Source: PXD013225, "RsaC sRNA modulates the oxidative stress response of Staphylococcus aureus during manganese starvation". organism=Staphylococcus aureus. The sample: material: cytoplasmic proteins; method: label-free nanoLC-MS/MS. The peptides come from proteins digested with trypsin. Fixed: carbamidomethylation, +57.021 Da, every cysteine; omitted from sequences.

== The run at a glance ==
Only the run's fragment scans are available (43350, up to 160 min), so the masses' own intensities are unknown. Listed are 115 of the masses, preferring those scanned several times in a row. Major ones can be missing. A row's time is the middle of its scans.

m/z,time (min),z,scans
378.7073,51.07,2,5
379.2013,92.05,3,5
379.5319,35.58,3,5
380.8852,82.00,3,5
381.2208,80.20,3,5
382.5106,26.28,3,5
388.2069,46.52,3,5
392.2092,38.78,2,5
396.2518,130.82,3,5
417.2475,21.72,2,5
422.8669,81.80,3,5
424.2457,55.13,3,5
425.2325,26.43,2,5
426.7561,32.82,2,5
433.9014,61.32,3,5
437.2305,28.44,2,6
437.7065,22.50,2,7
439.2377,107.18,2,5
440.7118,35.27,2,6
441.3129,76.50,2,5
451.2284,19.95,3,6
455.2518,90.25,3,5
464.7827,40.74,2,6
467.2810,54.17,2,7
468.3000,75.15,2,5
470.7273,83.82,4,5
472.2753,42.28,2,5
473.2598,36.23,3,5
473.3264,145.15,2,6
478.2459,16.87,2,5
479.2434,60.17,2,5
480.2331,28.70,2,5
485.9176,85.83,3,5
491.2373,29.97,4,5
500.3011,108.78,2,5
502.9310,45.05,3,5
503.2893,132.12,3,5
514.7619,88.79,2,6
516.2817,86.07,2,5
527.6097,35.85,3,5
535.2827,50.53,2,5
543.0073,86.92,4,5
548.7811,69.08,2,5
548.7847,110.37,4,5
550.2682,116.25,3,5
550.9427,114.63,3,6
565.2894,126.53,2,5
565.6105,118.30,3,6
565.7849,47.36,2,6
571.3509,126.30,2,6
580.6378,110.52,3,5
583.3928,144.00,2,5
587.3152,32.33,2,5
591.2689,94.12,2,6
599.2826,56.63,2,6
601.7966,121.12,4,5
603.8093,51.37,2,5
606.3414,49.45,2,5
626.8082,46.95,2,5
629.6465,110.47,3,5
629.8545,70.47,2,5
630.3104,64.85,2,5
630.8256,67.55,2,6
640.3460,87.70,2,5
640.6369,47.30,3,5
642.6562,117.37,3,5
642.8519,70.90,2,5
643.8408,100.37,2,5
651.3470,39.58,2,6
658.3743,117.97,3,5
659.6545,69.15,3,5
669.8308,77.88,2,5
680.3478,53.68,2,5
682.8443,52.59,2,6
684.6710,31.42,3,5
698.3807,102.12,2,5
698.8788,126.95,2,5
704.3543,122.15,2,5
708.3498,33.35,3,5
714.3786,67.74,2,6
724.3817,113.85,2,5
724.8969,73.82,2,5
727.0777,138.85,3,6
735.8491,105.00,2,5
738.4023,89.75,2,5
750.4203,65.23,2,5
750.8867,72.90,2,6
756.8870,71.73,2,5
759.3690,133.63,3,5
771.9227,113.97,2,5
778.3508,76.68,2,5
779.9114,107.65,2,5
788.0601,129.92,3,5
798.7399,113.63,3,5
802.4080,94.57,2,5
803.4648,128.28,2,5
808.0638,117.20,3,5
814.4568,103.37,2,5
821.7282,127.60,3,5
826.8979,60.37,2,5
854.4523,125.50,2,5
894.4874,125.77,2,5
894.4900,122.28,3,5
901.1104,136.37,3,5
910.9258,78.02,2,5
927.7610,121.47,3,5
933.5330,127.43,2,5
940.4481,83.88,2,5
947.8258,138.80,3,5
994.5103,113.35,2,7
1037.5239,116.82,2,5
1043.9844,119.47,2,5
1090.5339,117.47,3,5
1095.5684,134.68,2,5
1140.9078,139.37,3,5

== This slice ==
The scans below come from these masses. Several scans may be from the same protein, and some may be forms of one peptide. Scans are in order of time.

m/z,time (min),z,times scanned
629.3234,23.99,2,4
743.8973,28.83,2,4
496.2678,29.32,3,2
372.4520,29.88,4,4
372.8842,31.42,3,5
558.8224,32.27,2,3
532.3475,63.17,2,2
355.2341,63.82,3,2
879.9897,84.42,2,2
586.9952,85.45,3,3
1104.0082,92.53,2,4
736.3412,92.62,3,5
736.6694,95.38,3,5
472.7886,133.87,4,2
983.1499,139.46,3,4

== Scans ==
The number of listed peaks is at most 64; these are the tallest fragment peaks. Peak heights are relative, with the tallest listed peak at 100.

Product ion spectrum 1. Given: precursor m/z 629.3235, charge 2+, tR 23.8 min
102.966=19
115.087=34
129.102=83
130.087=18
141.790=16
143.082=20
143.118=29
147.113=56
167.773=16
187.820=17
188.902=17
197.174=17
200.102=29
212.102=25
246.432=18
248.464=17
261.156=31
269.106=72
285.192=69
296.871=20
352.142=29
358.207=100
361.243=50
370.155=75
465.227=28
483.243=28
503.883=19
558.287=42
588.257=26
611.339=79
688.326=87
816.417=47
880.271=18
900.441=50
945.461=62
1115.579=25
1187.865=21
Ions assigned: y1 +K = 147.113, y2 +N = 261.156, y3 +P = 358.207, y7 = 688.326, y8 +K = 816.417, y9 +E = 945.461, y11 +GI = 1115.579, y11^2 = 558.287, b2 +AA = 143.082, b3 +G = 200.102, b10 = 900.441, y1-H2O = 129.102, y1-NH3 = 130.087, a2 = 115.087, internal-PN = 212.102
Shortlist:
#1 AAGIEKGSGEPNK [confident, 99%]
From: Large ribosomal subunit protein uL11 (rplK, P0A0F1)

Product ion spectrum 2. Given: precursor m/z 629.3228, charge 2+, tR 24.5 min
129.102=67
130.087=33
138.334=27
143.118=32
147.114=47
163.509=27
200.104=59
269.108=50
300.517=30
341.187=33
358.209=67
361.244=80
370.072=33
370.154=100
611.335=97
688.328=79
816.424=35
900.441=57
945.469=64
Same precursor as scan 1. The peaks in common include that scan's b3, b10, y1, y3, y7, y8 and y9.
Ions assigned: y1 +K = 147.114, y3 +PN = 358.209, y7 = 688.328, y8 +K = 816.424, y9 +E = 945.469, b3 +AAG = 200.104, b10 = 900.441, y1-H2O = 129.102, y1-NH3 = 130.087, y3-NH3 = 341.187
Shortlist:
#1 AAGIEKGSGEPNK [confident, 99%]
From: Large ribosomal subunit protein uL11 (rplK, P0A0F1)

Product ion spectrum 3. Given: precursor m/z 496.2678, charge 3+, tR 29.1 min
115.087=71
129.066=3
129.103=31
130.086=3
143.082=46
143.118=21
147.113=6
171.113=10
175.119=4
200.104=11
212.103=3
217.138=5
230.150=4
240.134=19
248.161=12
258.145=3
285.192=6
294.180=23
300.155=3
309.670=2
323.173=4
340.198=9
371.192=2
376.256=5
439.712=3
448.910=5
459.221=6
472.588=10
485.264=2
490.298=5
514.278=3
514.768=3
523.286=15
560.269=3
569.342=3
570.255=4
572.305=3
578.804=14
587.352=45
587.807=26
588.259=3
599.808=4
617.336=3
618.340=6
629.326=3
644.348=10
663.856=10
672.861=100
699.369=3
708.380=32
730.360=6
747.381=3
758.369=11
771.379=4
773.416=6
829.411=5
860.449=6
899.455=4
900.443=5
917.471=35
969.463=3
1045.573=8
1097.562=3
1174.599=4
Against scan 1, this peptide measures about 229.15 Da heavier. Recurring here: that scan's b2, b3, b10 and y1. Shifted by that mass: scan 1's y2 to 490.298 (y4 here), y3 to 587.352 (y5 here), y7 to 917.471 (y9 here), y8 to 1045.573 (y10 here), y9 to 1174.599 (y11 here).
Ions assigned: y1 +K = 147.113, y2 +T = 248.161, y3 +K = 376.256, y4 +N = 490.298, y5 +P = 587.352, y5^2 = 294.180, y7 +GE = 773.416, y8 +S = 860.449, y9 +G = 917.471, y10 +K = 1045.573, y10^2 = 523.286, y11 +E = 1174.599, y11^2 = 587.807, y12^2 +I = 644.348, y13^2 +G = 672.861, y13^3 = 448.910, y14^2 +A = 708.380, y14^3 = 472.588, b2 +AA = 143.082, b3 +G = 200.104, b10 = 900.443, y1-H2O = 129.103, y1-NH3 = 130.086, y2-H2O = 230.150, y5-H2O = 569.342, y6-NH3 = 699.369, y9-H2O = 899.455, y10-H2O^2 = 514.278, y10-NH3^2 = 514.768, y11-H2O^2 = 578.804, y13-H2O^2 = 663.856, a2 = 115.087, internal-AG = 129.066, internal-GI-CO = 143.118, internal-GI = 171.113, internal-PN = 212.103, internal-EK-H2O = 240.134, internal-EK = 258.145, internal-GIE = 300.155, internal-PNK = 340.198, internal-AGIE = 371.192
Shortlist:
#1 AAGIEKGSGEPNKTK [confident, 99%]
From: Large ribosomal subunit protein uL11 (rplK, P0A0F1)

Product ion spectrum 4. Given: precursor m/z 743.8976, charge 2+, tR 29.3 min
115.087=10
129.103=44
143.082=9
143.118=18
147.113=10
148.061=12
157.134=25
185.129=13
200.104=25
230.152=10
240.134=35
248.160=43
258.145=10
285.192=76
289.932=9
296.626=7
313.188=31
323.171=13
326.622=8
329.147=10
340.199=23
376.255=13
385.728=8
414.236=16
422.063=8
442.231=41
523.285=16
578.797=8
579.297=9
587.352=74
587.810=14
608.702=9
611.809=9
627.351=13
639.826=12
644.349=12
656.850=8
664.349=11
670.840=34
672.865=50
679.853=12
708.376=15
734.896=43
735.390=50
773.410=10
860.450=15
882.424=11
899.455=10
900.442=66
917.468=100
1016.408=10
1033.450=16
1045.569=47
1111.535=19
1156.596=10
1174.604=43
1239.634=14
Same neutral mass as scan 3, in a different charge state and at about the same time. Recurring here: that scan's y9, y10, y10^2, y11, y11^2, y12^2, y13^2 and y14^2.
Ions assigned: y1 +K = 147.113, y2 +T = 248.160, y3 +K = 376.255, y5 +PN = 587.352, y7 +GE = 773.410, y8 +S = 860.450, y9 +G = 917.468, y10 +K = 1045.569, y10^2 = 523.285, y11 +E = 1174.604, y11^2 = 587.810, y12^2 +I = 644.349, y13^2 +G = 672.865, y14^2 +A = 708.376, b2 +AA = 143.082, b3 +G = 200.104, b4 +I = 313.188, b5 +E = 442.231, b7 +KG = 627.351, b10 +SGE = 900.442, b12 +PN = 1111.535, b13 +K = 1239.634, b14^2 +T = 670.840, y1-H2O = 129.103, y2-H2O = 230.152, y9-H2O = 899.455, y11-H2O = 1156.596, y11-H2O^2 = 578.797, y11-NH3^2 = 579.297, y13-NH3^2 = 664.349, b10-H2O = 882.424, b13-NH3^2 = 611.809, a2 = 115.087, a4 = 285.192, a5 = 414.236, precursor-H2O^2 = 734.896, precursor-NH3^2 = 735.390, internal-EK-H2O = 240.134, internal-EK = 258.145, internal-PNK = 340.199
Shortlist:
#1 AAGIEKGSGEPNKTK [confident, 99%]
From: Large ribosomal subunit protein uL11 (rplK, P0A0F1)

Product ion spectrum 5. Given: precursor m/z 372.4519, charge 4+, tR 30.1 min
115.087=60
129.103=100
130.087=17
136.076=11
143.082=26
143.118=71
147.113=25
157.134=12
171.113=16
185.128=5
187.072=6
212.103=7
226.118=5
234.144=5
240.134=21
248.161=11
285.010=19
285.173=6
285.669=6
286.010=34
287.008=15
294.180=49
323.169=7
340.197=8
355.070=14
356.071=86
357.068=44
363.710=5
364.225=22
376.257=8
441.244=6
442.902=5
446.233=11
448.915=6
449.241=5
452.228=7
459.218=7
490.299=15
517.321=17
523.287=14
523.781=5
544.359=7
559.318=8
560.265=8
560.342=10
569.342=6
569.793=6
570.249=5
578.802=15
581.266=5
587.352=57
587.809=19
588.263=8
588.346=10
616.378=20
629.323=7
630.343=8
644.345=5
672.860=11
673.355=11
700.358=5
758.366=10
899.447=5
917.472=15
Same neutral mass as scan 4, at another charge. Recurring here: that scan's y2, y3, y5, y9, y10^2, y11^2, y12^2 and y13^2.
Ions assigned: y1 +K = 147.113, y2 +T = 248.161, y3 +K = 376.257, y4 +N = 490.299, y5 +P = 587.352, y5^2 = 294.180, y9 = 917.472, y10^2 +K = 523.287, y11^2 +E = 587.809, y12^2 +I = 644.345, y13^2 +G = 672.860, b2 +AA = 143.082, b6^2 = 285.669, y1-H2O = 129.103, y1-NH3 = 130.087, y5-H2O = 569.342, y5-H2O^2 = 285.173, y11-H2O^2 = 578.802, a2 = 115.087, internal-PNK = 340.197, internal-PNKT = 441.244
Shortlist:
#1 AAGIEKGSGEPNKTK [confident, 99%]
From: Large ribosomal subunit protein uL11 (rplK, P0A0F1)

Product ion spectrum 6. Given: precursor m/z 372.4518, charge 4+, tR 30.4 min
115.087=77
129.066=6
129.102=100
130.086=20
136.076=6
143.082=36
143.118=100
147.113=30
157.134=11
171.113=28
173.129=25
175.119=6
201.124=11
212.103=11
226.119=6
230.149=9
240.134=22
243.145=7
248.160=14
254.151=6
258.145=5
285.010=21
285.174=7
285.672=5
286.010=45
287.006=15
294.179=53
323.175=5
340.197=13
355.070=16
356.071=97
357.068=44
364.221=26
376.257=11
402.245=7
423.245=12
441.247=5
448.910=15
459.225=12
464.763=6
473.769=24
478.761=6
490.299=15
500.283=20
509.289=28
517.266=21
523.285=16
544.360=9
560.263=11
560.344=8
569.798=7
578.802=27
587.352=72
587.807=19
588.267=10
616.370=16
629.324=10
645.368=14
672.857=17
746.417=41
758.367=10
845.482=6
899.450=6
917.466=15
The same precursor as scan 5 and at about the same time. Shared peaks include that scan's y3, y4, y5, y5^2, y9, y10^2, y11^2 and y13^2.
Ions assigned: y1 +K = 147.113, y2 +T = 248.160, y3 +K = 376.257, y4 +N = 490.299, y5 +P = 587.352, y5^2 = 294.179, y9 = 917.466, y10^2 +K = 523.285, y11^2 +E = 587.807, y13^2 +GI = 672.857, y13^3 = 448.910, b2 +AA = 143.082, y1-H2O = 129.102, y1-NH3 = 130.086, y2-H2O = 230.149, y5-H2O^2 = 285.174, y11-H2O^2 = 578.802, a2 = 115.087, internal-PNK = 340.197, internal-PNKT = 441.247
Shortlist:
#1 AAGIEKGSGEPNKTK [confident, 99%]
From: Large ribosomal subunit protein uL11 (rplK, P0A0F1)
Likely co-fragmented peptide: VATVTKDQVR/3 at m/z 372.88, with b2 = 171.113, y1 = 175.119, y3 = 402.245, y5 = 645.368, y6 = 746.417, y7 = 845.482

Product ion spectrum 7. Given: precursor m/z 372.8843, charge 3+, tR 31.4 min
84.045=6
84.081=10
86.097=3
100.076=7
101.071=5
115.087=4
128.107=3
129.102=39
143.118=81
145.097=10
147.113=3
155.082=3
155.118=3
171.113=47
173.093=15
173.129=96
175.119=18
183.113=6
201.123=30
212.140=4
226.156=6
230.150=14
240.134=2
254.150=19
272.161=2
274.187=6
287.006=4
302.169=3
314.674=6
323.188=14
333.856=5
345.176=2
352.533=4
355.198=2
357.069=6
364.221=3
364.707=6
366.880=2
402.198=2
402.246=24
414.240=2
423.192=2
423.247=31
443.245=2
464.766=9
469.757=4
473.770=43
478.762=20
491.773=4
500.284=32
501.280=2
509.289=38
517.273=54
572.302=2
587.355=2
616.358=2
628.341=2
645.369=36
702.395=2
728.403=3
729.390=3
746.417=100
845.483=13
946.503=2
Ions assigned: y1 +R = 175.119, y2 +V = 274.187, y3 +Q = 402.246, y4 +D = 517.273, y5 +K = 645.369, y5^2 = 323.188, y6 +T = 746.417, y7 +V = 845.483, y7^2 = 423.247, y8^2 +T = 473.770, y9^2 +A = 509.289, b2 +VA = 171.113, b3 +T = 272.161, y5-NH3 = 628.341, y5-NH3^2 = 314.674, y6-H2O = 728.403, y6-NH3 = 729.390, y6-H2O^2 = 364.707, y7-H2O^2 = 414.240, y8-H2O^2 = 464.766, y9-H2O^2 = 500.284, b3-H2O = 254.150, a2 = 143.118, precursor-H2O^3 = 366.880, internal-AT-CO = 145.097, internal-AT-H2O = 155.082, internal-AT = 173.093, internal-TV-CO = 173.129, internal-TV-H2O = 183.113, internal-TV = 201.123, internal-TK-H2O = 212.140, internal-TK = 230.150, internal-TVT = 302.169, internal-TKD = 345.176, imm. Q-NH3 = 84.045, imm. K-NH3 = 84.081, imm. Q = 101.071
Shortlist:
#1 VATVTKDQVR [confident, 99%]
From: Large ribosomal subunit protein uL11 (rplK, P0A0F1)

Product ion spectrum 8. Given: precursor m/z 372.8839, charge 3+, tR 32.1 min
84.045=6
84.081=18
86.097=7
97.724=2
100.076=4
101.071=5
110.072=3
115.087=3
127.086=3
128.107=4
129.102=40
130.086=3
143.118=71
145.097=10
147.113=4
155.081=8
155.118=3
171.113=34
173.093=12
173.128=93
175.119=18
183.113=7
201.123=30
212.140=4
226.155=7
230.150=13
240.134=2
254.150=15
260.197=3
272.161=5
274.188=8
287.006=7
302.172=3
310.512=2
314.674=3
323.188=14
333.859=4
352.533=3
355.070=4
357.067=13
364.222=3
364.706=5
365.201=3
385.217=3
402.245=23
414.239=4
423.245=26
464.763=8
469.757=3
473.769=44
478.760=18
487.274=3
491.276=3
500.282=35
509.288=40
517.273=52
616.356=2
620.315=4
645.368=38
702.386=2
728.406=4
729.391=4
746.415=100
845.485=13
Same precursor as scan 7. The peaks in common include scan 7's y4, y5, y5^2, y6, y7, y7^2, y8^2 and y9^2.
Ions assigned: y1 +R = 175.119, y2 +V = 274.188, y3 +Q = 402.245, y4 +D = 517.273, y5 +K = 645.368, y5^2 = 323.188, y6 +T = 746.415, y7 +V = 845.485, y7^2 = 423.245, y8^2 +T = 473.769, y9^2 +A = 509.288, b2 +VA = 171.113, b3 +T = 272.161, y3-NH3 = 385.217, y5-NH3^2 = 314.674, y6-H2O = 728.406, y6-NH3 = 729.391, y6-H2O^2 = 364.706, y6-NH3^2 = 365.201, y7-H2O^2 = 414.239, y8-H2O^2 = 464.763, y9-H2O^2 = 500.282, b3-H2O = 254.150, a2 = 143.118, internal-AT-CO = 145.097, internal-AT-H2O = 155.081, internal-AT = 173.093, internal-TV-CO = 173.128, internal-TV-H2O = 183.113, internal-TV = 201.123, internal-TK-H2O = 212.140, internal-TK = 230.150, internal-TVT = 302.172, imm. Q-NH3 = 84.045, imm. K-NH3 = 84.081, imm. Q = 101.071
Shortlist:
#1 VATVTKDQVR [confident, 99%]
From: Large ribosomal subunit protein uL11 (rplK, P0A0F1)

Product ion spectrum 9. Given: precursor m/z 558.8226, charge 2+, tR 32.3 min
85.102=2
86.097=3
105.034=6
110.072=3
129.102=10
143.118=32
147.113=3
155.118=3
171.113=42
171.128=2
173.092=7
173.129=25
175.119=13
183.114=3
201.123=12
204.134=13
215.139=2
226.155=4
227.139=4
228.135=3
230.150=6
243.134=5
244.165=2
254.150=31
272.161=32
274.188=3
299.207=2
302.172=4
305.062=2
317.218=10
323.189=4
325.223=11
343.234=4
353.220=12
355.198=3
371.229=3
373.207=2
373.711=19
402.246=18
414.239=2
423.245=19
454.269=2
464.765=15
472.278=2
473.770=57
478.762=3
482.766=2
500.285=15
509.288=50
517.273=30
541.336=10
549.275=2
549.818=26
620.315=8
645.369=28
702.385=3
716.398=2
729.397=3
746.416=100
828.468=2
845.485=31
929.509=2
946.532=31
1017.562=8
The same neutral mass as scan 7, in a different charge state. The peaks in common include scan 7's y4, y5, y5^2, y6, y7, y7^2, y8^2 and y9^2.
Ions assigned: y1 +R = 175.119, y2 +V = 274.188, y3 +Q = 402.246, y4 +D = 517.273, y5 +K = 645.369, y5^2 = 323.189, y6 +T = 746.416, y6^2 = 373.711, y7 +V = 845.485, y7^2 = 423.245, y8 +T = 946.532, y8^2 = 473.770, y9 +A = 1017.562, y9^2 = 509.288, b2 +VA = 171.113, b3 +T = 272.161, b4 +V = 371.229, b5 +T = 472.278, y7-H2O^2 = 414.239, y8-NH3 = 929.509, y8-H2O^2 = 464.765, y9-H2O^2 = 500.285, b3-H2O = 254.150, b4-H2O = 353.220, b5-H2O = 454.269, a2 = 143.118, a3 = 244.165, a4 = 343.234, precursor-H2O^2 = 549.818, internal-AT = 173.092, internal-TV-CO = 173.129, internal-TV-H2O = 183.114, internal-TV = 201.123, internal-QV = 228.135, internal-TK = 230.150, internal-TVT = 302.172, internal-ATVT = 373.207
Shortlist:
#1 VATVTKDQVR [confident, 99%]
From: Large ribosomal subunit protein uL11 (rplK, P0A0F1)

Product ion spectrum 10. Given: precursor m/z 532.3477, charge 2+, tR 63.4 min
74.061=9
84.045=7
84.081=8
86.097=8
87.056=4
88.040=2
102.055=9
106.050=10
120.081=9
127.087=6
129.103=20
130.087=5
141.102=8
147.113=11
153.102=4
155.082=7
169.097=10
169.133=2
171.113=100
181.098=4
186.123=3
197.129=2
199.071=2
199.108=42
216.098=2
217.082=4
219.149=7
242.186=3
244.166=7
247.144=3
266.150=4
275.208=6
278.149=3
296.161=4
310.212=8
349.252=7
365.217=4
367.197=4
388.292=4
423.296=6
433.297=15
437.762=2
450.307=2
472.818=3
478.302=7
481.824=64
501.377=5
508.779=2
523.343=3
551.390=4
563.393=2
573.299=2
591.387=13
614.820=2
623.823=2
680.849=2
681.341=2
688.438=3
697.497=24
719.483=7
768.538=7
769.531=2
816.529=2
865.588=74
Ions assigned: y1 +K = 147.113, y2 +K = 275.208, y3 +L = 388.292, y4 +L = 501.377, y6 +PV = 697.497, y6^2 = 349.252, y7 +A = 768.538, y8 +P = 865.588, y8^2 = 433.297, y9^2 +P = 481.824, b2 +TP = 199.108, b3 +P = 296.161, b4 +A = 367.197, y1-H2O = 129.103, y1-NH3 = 130.087, b2-H2O = 181.098, b3-H2O = 278.149, a1 = 74.061, a2 = 171.113, precursor-H2O^2 = 523.343, internal-PA-CO = 141.102, internal-PA = 169.097, internal-PV-CO = 169.133, internal-PV = 197.129, internal-LK = 242.186, internal-PPA = 266.150, internal-PVL = 310.212, internal-PAPV = 365.217, internal-PVLL = 423.296, internal-PAPVL = 478.302, internal-PVLLK = 551.390, internal-PAPVLL = 591.387, imm. K-NH3 = 84.081, imm. L/I = 86.097
Shortlist:
#1 TPPAPVLLKK [confident, 99%]
From: Large ribosomal subunit protein uL11 (rplK, P0A0F1)

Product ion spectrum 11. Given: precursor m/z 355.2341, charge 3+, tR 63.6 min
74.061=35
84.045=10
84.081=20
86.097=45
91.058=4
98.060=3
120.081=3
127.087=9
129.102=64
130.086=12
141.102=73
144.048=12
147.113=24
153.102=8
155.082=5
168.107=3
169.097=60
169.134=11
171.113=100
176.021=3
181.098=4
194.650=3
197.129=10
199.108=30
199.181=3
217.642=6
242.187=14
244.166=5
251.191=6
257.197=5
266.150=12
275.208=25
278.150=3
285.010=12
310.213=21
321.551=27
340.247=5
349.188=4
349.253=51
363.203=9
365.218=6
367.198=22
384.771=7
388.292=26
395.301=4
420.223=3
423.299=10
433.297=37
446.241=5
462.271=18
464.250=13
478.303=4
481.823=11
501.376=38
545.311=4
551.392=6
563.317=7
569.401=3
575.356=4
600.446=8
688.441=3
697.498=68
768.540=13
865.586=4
Same neutral mass as scan 10, at another charge and at about the same time. Shared peaks include scan 10's y3, y4, y6, y6^2, y7, y8, y8^2 and y9^2.
Ions assigned: y1 +K = 147.113, y1^2 = 74.061, y2 +K = 275.208, y3 +L = 388.292, y3^2 = 194.650, y4 +L = 501.376, y4^2 = 251.191, y5 +V = 600.446, y6 +P = 697.498, y6^2 = 349.253, y7 +A = 768.540, y7^2 = 384.771, y8 +P = 865.586, y8^2 = 433.297, y9^2 +P = 481.823, y9^3 = 321.551, b2 +TP = 199.108, b4 +PA = 367.198, b5 +P = 464.250, b6 +V = 563.317, y1-H2O = 129.102, y1-NH3 = 130.086, y2-H2O = 257.197, b2-H2O = 181.098, b3-H2O = 278.150, b4-H2O = 349.188, b5-H2O = 446.241, b6-H2O = 545.311, a2 = 171.113, internal-PA-CO = 141.102, internal-PA = 169.097, internal-PV-CO = 169.134, internal-PV = 197.129, internal-LK = 242.187, internal-PPA = 266.150, internal-PVL = 310.213, internal-PPAP = 363.203, internal-PAPV = 365.218, internal-PVLL = 423.299, internal-PPAPV = 462.271, internal-PAPVL = 478.303, internal-PVLLK = 551.392, internal-PPAPVL = 575.356, imm. K-NH3 = 84.081, imm. L/I = 86.097
Shortlist:
#1 TPPAPVLLKK [confident, 99%]
From: Large ribosomal subunit protein uL11 (rplK, P0A0F1)

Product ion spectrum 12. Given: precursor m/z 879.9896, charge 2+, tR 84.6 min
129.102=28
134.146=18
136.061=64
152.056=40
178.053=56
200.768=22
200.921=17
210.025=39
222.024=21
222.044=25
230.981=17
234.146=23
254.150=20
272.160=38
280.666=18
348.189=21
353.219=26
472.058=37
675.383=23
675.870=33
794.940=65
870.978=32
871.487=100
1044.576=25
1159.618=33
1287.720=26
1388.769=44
Relative to scan 7, the neutral mass is about 642.33 Da heavier. The peaks in common include scan 7's b3. Moved by the same mass, divided by the ion's charge: scan 7's y3 to 1044.576 (y9 here), y4 to 1159.618 (y10 here), y5 to 1287.720 (y11 here), y6 to 1388.769 (y12 here), y8^2 to 794.940 (y14^2 here).
Ions assigned: y2 +SK = 234.146, y3 +N = 348.189, y9 = 1044.576, y10 +D = 1159.618, y11 +K = 1287.720, y12 +T = 1388.769, y14^2 +TV = 794.940, b3 +VAT = 272.160, y1-H2O = 129.102, b3-H2O = 254.150, b4-H2O = 353.219, precursor-H2O^2 = 870.978, precursor-NH3^2 = 871.487
Shortlist:
#1 VATVTKDQVREIANSK [confident, 99%]
From: Large ribosomal subunit protein uL11 (rplK, P0A0F1)

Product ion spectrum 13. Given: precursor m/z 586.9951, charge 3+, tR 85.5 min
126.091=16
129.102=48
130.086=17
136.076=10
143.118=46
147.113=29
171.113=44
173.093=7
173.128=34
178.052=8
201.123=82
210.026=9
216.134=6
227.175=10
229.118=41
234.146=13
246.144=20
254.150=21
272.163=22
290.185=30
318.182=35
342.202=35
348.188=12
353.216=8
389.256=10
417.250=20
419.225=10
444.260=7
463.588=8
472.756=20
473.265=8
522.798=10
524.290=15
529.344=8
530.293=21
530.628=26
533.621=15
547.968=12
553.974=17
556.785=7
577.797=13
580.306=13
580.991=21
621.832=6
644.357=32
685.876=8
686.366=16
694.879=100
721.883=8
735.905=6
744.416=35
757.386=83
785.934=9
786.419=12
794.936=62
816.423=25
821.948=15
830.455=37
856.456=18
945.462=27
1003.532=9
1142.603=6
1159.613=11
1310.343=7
The same neutral mass as scan 12, in a different charge state. The peaks in common include scan 12's b3, y2, y3, y10 and y14^2.
Ions assigned: y1 +K = 147.113, y2 +S = 234.146, y3 +N = 348.188, y4 +A = 419.225, y9^2 = 522.798, y10 +D = 1159.613, y10^2 = 580.306, y11^2 +K = 644.357, y12^2 +T = 694.879, y13^2 +V = 744.416, y14^2 +T = 794.936, y14^3 = 530.293, y15^2 +A = 830.455, y15^3 = 553.974, b2 +VA = 171.113, b3 +T = 272.163, y1-H2O = 129.102, y1-NH3 = 130.086, y2-H2O = 216.134, y12-H2O^2 = 685.876, y12-NH3^2 = 686.366, y13-NH3^2 = 735.905, y14-H2O^2 = 785.934, y14-NH3^2 = 786.419, y15-NH3^2 = 821.948, b3-H2O = 254.150, b4-H2O = 353.216, a2 = 143.118, precursor-H2O^3 = 580.991, internal-AT = 173.093, internal-TV-CO = 173.128, internal-TV = 201.123, y14^3 M+1 = 530.628
Shortlist:
#1 VATVTKDQVREIANSK [confident, 99%]
From: Large ribosomal subunit protein uL11 (rplK, P0A0F1)

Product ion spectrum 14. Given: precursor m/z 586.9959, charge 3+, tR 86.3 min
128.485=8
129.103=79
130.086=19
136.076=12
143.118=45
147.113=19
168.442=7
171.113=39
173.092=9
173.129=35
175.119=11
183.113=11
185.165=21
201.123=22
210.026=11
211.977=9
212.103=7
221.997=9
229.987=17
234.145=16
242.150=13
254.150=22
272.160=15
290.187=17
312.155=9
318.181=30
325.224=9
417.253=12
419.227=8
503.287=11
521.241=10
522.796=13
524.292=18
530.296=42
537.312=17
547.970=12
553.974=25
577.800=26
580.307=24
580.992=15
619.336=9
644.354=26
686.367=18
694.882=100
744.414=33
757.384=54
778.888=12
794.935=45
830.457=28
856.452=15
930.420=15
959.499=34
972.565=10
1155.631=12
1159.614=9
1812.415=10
Same neutral mass as scan 12, at another charge, but 2 min later. The peaks in common include that scan's b3, y2, y10 and y14^2.
Ions assigned: y1 +K = 147.113, y2 +S = 234.145, y4 +AN = 419.227, y9^2 = 522.796, y10 +D = 1159.614, y10^2 = 580.307, y11^2 +K = 644.354, y12^2 +T = 694.882, y13^2 +V = 744.414, y14^2 +T = 794.935, y14^3 = 530.296, y15^2 +A = 830.457, y15^3 = 553.974, b2 +VA = 171.113, b3 +T = 272.160, y1-H2O = 129.103, y1-NH3 = 130.086, y12-NH3^2 = 686.367, b3-H2O = 254.150, a2 = 143.118, precursor-H2O^3 = 580.992, internal-AT = 173.092, internal-TV-CO = 173.129, internal-TV-H2O = 183.113, internal-TV = 201.123
Shortlist:
#1 VATVTKDQVREIANSK [confident, 99%]
From: Large ribosomal subunit protein uL11 (rplK, P0A0F1)

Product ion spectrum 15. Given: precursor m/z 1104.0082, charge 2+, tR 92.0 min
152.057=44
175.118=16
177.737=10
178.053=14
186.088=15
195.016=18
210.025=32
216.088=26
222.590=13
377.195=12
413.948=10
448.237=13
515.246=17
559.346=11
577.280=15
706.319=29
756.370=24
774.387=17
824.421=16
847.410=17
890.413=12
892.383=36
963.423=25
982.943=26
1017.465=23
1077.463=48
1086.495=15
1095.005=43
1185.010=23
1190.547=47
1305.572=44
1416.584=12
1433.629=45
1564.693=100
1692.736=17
Ions assigned: y1 +R = 175.118, y3 +AM = 377.195, y4 +A = 448.237, y5 +E = 577.280, y6 +E = 706.319, y8 +AD = 892.383, y9 +A = 963.423, y10 +N = 1077.463, y11 +L = 1190.547, y12 +D = 1305.572, y13 +Q = 1433.629, y14 +M = 1564.693, y16^2 +SK = 890.413, y18^2 +AN = 982.943, b5 = 515.246, b7 +KM = 774.387, b9 +QD = 1017.465, y13-NH3 = 1416.584, b7-H2O = 756.370, precursor-H2O^2 = 1095.005, internal-AN = 186.088
Shortlist:
#1 EIANSKMQDLNAADEEAAMR [confident, 99%]
From: Large ribosomal subunit protein uL11 (rplK, P0A0F1)

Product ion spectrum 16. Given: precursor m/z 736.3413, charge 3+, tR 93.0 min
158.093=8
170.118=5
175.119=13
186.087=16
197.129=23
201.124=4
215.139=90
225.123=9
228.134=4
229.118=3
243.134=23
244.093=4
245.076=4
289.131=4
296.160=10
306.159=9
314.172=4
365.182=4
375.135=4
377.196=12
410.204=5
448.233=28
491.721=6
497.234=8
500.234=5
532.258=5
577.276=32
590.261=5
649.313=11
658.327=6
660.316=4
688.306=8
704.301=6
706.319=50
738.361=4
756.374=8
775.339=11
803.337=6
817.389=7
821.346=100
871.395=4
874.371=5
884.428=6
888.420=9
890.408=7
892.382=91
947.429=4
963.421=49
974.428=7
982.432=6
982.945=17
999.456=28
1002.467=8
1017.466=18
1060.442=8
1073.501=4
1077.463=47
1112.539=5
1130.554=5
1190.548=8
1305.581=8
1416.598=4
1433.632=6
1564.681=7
The same neutral mass as scan 15, in a different charge state. The peaks in common include that scan's y9, y10, y11, y12, y13, y14, y16^2 and y18^2.
Ions assigned: y1 +R = 175.119, y2 +M = 306.159, y3 +A = 377.196, y4 +A = 448.233, y5 +E = 577.276, y6 +E = 706.319, y7 +D = 821.346, y8 +A = 892.382, y9 +A = 963.421, y10 +N = 1077.463, y11 +L = 1190.548, y12 +D = 1305.581, y13 +Q = 1433.632, y14 +M = 1564.681, y16^2 +SK = 890.408, y17^2 +N = 947.429, y18^2 +A = 982.945, b2 +EI = 243.134, b3 +A = 314.172, b9 = 1017.466, b10 +L = 1130.554, y1-NH3 = 158.093, y2-NH3 = 289.131, y6-H2O = 688.306, y7-H2O = 803.337, y8-H2O = 874.371, y10-NH3 = 1060.442, y13-NH3 = 1416.598, y18-NH3^2 = 974.428, b2-H2O = 225.123, b3-H2O = 296.160, b4-H2O = 410.204, b5-H2O = 497.234, b7-H2O = 756.374, b8-H2O = 884.428, b9-H2O = 999.456, b9-H2O^2 = 500.234, b10-H2O = 1112.539, b12-H2O^2 = 649.313, b16-H2O^2 = 871.395, a2 = 215.139, internal-AN = 186.087, internal-DL-CO = 201.124, internal-LN = 228.134, internal-DL = 229.118, internal-QD = 244.093, internal-DE = 245.076, internal-MQD = 375.135
Shortlist:
#1 EIANSKMQDLNAADEEAAMR [confident, 99%]
From: Large ribosomal subunit protein uL11 (rplK, P0A0F1)

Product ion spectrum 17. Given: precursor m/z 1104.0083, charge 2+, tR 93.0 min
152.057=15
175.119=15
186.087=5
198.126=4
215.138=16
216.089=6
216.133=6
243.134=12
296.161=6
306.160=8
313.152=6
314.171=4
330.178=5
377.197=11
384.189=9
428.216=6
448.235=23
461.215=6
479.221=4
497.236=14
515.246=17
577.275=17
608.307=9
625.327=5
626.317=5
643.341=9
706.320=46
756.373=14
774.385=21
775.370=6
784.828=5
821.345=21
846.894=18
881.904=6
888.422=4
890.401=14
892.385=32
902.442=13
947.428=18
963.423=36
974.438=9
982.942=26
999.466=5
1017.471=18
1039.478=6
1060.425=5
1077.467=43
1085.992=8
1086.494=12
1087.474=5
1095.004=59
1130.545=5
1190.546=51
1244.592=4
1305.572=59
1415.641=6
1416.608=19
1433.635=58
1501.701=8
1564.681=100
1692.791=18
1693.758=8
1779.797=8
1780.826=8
Same neutral mass as scan 16, at another charge and at about the same time. The peaks in common include scan 16's y10, y11, y12, y13, y14, y16^2, y17^2 and y18^2.
Ions assigned: y1 +R = 175.119, y2 +M = 306.160, y3 +A = 377.197, y4 +A = 448.235, y5 +E = 577.275, y6 +E = 706.320, y7 +D = 821.345, y8 +A = 892.385, y9 +A = 963.423, y10 +N = 1077.467, y11 +L = 1190.546, y12 +D = 1305.572, y13 +Q = 1433.635, y14 +M = 1564.681, y15 +K = 1692.791, y15^2 = 846.894, y16 +S = 1779.797, y16^2 = 890.401, y17^2 +N = 947.428, y18^2 +A = 982.942, y19^2 +I = 1039.478, b2 +EI = 243.134, b3 +A = 314.171, b4 +N = 428.216, b5 +S = 515.246, b6 +K = 643.341, b7 +M = 774.385, b8 +Q = 902.442, b9 +D = 1017.471, b10 +L = 1130.545, b11 +N = 1244.592, b14 +AAD = 1501.701, y10-NH3 = 1060.425, y13-H2O = 1415.641, y13-NH3 = 1416.608, y16-NH3^2 = 881.904, y18-NH3^2 = 974.438, b3-H2O = 296.161, b5-H2O = 497.236, b6-H2O = 625.327, b6-NH3 = 626.317, b7-H2O = 756.373, b9-H2O = 999.466, a2 = 215.138, precursor-H2O^2 = 1095.004, internal-AN = 186.087, internal-SK-H2O = 198.126, internal-SK = 216.133, internal-NSK = 330.178, internal-NSKM = 461.215
Shortlist:
#1 EIANSKMQDLNAADEEAAMR [confident, 99%]
From: Large ribosomal subunit protein uL11 (rplK, P0A0F1)

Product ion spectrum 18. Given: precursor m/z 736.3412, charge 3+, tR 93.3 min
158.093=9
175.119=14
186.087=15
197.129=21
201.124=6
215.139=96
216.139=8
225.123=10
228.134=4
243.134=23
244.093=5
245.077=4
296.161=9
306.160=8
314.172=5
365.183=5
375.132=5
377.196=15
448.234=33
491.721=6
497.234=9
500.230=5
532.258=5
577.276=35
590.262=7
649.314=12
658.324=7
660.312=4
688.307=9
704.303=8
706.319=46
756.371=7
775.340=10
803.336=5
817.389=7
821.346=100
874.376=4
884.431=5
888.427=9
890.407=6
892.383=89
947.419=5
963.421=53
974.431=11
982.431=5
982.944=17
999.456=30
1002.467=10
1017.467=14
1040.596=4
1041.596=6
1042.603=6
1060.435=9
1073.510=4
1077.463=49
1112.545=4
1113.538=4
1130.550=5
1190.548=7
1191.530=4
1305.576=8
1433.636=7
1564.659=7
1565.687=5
The same neutral mass as scan 15, at another charge. Shared peaks include scan 15's y8, y9, y10, y11, y12, y13, y16^2 and y18^2.
Ions assigned: y1 +R = 175.119, y2 +M = 306.160, y3 +A = 377.196, y4 +A = 448.234, y5 +E = 577.276, y6 +E = 706.319, y7 +D = 821.346, y8 +A = 892.383, y9 +A = 963.421, y10 +N = 1077.463, y11 +L = 1190.548, y12 +D = 1305.576, y13 +Q = 1433.636, y16^2 +SKM = 890.407, y17^2 +N = 947.419, y18^2 +A = 982.944, b2 +EI = 243.134, b3 +A = 314.172, b9 = 1017.467, b10 +L = 1130.550, b12^2 +NA = 658.324, y1-NH3 = 158.093, y6-H2O = 688.307, y7-H2O = 803.336, y8-H2O = 874.376, y10-NH3 = 1060.435, y18-NH3^2 = 974.431, b2-H2O = 225.123, b3-H2O = 296.161, b5-H2O = 497.234, b7-H2O = 756.371, b8-H2O = 884.431, b9-H2O = 999.456, b9-H2O^2 = 500.230, b10-H2O = 1112.545, b12-H2O^2 = 649.314, a2 = 215.139, internal-AN = 186.087, internal-LN = 228.134, internal-QD = 244.093, internal-DE = 245.077, internal-MQD = 375.132
Shortlist:
#1 EIANSKMQDLNAADEEAAMR [confident, 99%]
From: Large ribosomal subunit protein uL11 (rplK, P0A0F1)

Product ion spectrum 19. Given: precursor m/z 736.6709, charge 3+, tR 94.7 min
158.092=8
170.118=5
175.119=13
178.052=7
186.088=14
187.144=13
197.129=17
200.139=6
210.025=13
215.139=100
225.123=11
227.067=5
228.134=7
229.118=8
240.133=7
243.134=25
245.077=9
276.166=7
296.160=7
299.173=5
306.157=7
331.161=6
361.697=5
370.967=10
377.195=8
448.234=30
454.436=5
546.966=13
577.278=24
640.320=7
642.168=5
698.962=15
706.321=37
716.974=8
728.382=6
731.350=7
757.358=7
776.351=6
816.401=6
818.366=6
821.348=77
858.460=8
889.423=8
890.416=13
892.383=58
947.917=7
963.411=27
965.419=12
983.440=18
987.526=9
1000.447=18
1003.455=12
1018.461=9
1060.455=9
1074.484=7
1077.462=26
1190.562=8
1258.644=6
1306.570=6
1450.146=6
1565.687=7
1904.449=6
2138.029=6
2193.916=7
Compared with scan 16, this peptide measures about 0.99 Da heavier. The peaks in common include scan 16's y5, y6, y7, y8, y9, y10, y11 and y16^2. Moved by the same mass, divided by the ion's charge: scan 16's b9 to 1018.461, y17^2 to 947.917, y18^2 to 983.440.
Ions assigned: y1 +R = 175.119, y2 +M = 306.157, y3 +A = 377.195, y4 +A = 448.234, y5 +E = 577.278, y6 +E = 706.321, y7 +D = 821.348, y8 +A = 892.383, y9 +A = 963.411, y10 +N = 1077.462, y11 +L = 1190.562, y16^2 = 890.416, y17^2 +N[Deamidated] = 947.917, y18^2 +A = 983.440, b2 +EI = 243.134, b9 = 1018.461, y1-NH3 = 158.092, b2-H2O = 225.123, b3-H2O = 296.160, b7-H2O = 757.358, b9-H2O = 1000.447, a2 = 215.139, internal-NA = 186.088, internal-LN-CO = 200.139, internal-DE-H2O = 227.067, internal-LN = 228.134, internal-DL = 229.118, internal-DE = 245.077, internal-LNA = 299.173, internal-N[Deamidated]SK = 331.161
Shortlist:
#1 EIAN[Deamidated]SKMQDLNAADEEAAMR [confident, 98%]
From: Large ribosomal subunit protein uL11 (rplK, P0A0F1)

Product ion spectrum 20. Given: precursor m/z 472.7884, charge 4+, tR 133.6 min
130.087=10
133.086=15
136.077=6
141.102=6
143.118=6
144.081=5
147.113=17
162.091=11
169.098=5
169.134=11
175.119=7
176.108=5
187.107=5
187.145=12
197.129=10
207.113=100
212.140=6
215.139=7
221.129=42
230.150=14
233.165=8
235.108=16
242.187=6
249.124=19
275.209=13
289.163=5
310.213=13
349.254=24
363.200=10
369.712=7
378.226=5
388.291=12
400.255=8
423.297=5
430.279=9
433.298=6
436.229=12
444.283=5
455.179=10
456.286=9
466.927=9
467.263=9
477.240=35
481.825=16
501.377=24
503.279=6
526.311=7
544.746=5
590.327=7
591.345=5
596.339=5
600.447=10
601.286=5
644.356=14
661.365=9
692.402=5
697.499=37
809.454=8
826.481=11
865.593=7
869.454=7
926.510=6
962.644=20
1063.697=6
Relative to scan 10, this peptide measures about 824.44 Da heavier. Recurring here: that scan's y2, y3, y4, y6, y6^2, y8, y8^2 and y9^2.
Ions assigned: y1 +K = 147.113, y2 +K = 275.209, y3 +L = 388.291, y4 +L = 501.377, y5 +V = 600.447, y6 +P = 697.499, y6^2 = 349.254, y8 +PA = 865.593, y8^2 = 433.298, y9 +P = 962.644, y9^2 = 481.825, y10 +T = 1063.697, b2 +SF = 235.108, b8 = 926.510, y1-NH3 = 130.087, b9-H2O^2 = 503.279, a2 = 207.113, internal-PA-CO = 141.102, internal-PA = 169.098, internal-PV-CO = 169.134, internal-IT-CO = 187.145, internal-PV = 197.129, internal-TK-H2O = 212.140, internal-IT = 215.139, internal-FT-CO = 221.129, internal-TK = 230.150, internal-LK = 242.187, internal-FT = 249.124, internal-PVL = 310.213, internal-PVLL = 423.297, internal-ITKT = 444.283
Shortlist:
#1 SFTFITKTPPAPVLLKK [confident, 99%]
From: Large ribosomal subunit protein uL11 (rplK, P0A0F1)

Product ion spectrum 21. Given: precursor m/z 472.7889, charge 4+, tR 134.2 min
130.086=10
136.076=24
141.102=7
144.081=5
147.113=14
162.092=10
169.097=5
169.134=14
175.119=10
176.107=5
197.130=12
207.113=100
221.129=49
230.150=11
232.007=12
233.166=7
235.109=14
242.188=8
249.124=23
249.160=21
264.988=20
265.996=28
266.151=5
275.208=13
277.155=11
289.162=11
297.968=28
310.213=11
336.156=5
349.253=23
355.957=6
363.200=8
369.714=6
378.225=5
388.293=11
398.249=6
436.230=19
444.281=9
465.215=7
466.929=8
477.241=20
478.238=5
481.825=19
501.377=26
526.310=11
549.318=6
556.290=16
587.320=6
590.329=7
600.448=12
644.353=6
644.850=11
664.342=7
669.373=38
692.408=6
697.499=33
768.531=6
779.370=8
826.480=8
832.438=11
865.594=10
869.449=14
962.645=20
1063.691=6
The same precursor as scan 20. Shared peaks include scan 20's y4, y5, y6, y6^2, y8, y9, y9^2 and y10.
Ions assigned: y1 +K = 147.113, y2 +K = 275.208, y3 +L = 388.293, y4 +L = 501.377, y5 +V = 600.448, y6 +P = 697.499, y6^2 = 349.253, y7 +A = 768.531, y8 +P = 865.594, y9 +P = 962.645, y9^2 = 481.825, y10 +T = 1063.691, b2 +SF = 235.109, b3 +T = 336.156, b12^2 = 644.850, y1-NH3 = 130.086, b4-H2O = 465.215, b11-H2O^2 = 587.320, a2 = 207.113, internal-PPA = 266.151, internal-PVL = 310.213, internal-ITKT = 444.281
Shortlist:
#1 SFTFITKTPPAPVLLKK [confident, 99%]
From: Large ribosomal subunit protein uL11 (rplK, P0A0F1)

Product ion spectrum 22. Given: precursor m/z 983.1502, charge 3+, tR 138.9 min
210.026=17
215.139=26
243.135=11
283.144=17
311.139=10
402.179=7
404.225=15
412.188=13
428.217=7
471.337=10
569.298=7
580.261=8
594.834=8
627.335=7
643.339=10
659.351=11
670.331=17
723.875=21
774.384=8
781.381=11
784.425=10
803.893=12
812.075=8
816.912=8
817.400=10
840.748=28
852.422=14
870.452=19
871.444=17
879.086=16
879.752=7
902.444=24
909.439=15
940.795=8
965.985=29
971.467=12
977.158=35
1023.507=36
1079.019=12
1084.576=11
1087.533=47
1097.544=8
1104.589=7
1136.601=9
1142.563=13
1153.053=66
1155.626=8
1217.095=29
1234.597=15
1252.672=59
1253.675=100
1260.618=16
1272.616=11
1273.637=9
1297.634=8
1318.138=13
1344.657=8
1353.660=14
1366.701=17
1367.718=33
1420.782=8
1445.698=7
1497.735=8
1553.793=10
Relative to scan 17, this peptide measures about 740.43 Da heavier. Recurring here: scan 17's b2, b4, b6, b7 and b8. Moved by the same mass, divided by the ion's charge: scan 17's y15^2 to 1217.095 (y22^2 here), y16^2 to 1260.618 (y23^2 here).
Ions assigned: y4 = 404.225, y11^2 = 594.834, y12^2 +E = 659.351, y13^2 +E = 723.875, y14^2 +D = 781.381, y15^2 +A = 816.912, y16^2 +A = 852.422, y17^2 +N = 909.439, y18^2 +L = 965.985, y19^2 +D = 1023.507, y20^2 +Q = 1087.533, y21^2 +M = 1153.053, y22^2 +K = 1217.095, y23^2 +S = 1260.618, b2 +EI = 243.135, b4 +AN = 428.217, b6 +SK = 643.339, b7 +M = 774.384, b8 +Q = 902.444, b23^2 = 1272.616, y20-NH3^2 = 1079.019, y25-NH3^2 = 1344.657, b12-H2O = 1297.634, a2 = 215.139, precursor-H2O^3 = 977.158
Shortlist:
#1 EIANSKMQDLNAADEEAAMRIIEGTAR [confident, 99%]
From: Large ribosomal subunit protein uL11 (rplK, P0A0F1)

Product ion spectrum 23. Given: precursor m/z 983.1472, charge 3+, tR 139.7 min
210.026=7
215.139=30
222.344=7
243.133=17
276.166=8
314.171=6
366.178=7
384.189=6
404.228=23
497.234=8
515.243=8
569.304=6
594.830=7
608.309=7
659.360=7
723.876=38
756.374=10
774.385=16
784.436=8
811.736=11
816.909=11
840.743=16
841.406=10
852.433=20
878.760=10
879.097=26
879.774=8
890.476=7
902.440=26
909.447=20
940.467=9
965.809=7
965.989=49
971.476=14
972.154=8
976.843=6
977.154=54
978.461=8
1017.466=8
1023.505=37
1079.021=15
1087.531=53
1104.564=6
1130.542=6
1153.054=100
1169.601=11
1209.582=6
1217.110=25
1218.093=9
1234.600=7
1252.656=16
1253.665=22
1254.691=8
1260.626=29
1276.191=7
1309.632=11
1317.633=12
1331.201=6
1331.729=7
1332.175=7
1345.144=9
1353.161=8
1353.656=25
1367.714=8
Same precursor as scan 22. Recurring here: scan 22's y16^2, y17^2, y18^2, y19^2, y20^2, y21^2, y22^2 and y23^2.
Ions assigned: y4 = 404.228, y11^2 = 594.830, y12^2 +E = 659.360, y13^2 +E = 723.876, y15^2 +AD = 816.909, y16^2 +A = 852.433, y17^2 +N = 909.447, y18^2 +L = 965.989, y19^2 +D = 1023.505, y20^2 +Q = 1087.531, y21^2 +M = 1153.054, y22^2 +K = 1217.110, y23^2 +S = 1260.626, y24^2 +N = 1317.633, y24^3 = 878.760, y25^2 +A = 1353.161, b2 +EI = 243.133, b3 +A = 314.171, b5 +NS = 515.243, b7 +KM = 774.385, b8 +Q = 902.440, b9 +D = 1017.466, b10 +L = 1130.542, y20-NH3^2 = 1079.021, b5-H2O = 497.234, b7-H2O = 756.374, a2 = 215.139, precursor-H2O^3 = 977.154, y24^3 M+1 = 879.097
Shortlist:
#1 EIANSKMQDLNAADEEAAMRIIEGTAR [confident, 99%]
From: Large ribosomal subunit protein uL11 (rplK, P0A0F1)

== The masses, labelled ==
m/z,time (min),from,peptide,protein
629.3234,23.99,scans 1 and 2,AAGIEKGSGEPNK,rplK
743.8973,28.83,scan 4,AAGIEKGSGEPNKTK,rplK
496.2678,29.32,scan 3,AAGIEKGSGEPNKTK,rplK
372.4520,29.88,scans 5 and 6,AAGIEKGSGEPNKTK,rplK
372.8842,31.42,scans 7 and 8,VATVTKDQVR,rplK
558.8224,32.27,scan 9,VATVTKDQVR,rplK
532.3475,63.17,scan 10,TPPAPVLLKK,rplK
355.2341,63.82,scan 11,TPPAPVLLKK,rplK
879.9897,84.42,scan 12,VATVTKDQVREIANSK,rplK
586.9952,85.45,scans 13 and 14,VATVTKDQVREIANSK,rplK
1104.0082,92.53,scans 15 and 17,EIANSKMQDLNAADEEAAMR,rplK
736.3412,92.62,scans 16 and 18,EIANSKMQDLNAADEEAAMR,rplK
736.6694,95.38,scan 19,EIAN[Deamidated]SKMQDLNAADEEAAMR,rplK
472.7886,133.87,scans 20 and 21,SFTFITKTPPAPVLLKK,rplK
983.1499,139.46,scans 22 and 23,EIANSKMQDLNAADEEAAMRIIEGTAR,rplK

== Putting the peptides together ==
- Scans 1, 2, 3, 4, 5, 6, 7, 8, 9, 10, 11, 12, 13, 14, 15, 16, 17, 18, 19, 20, 21, 22 and 23: 8 peptides of Large ribosomal subunit protein uL11 (rplK, P0A0F1). These scans cover residues 65-133 of its 140 residues.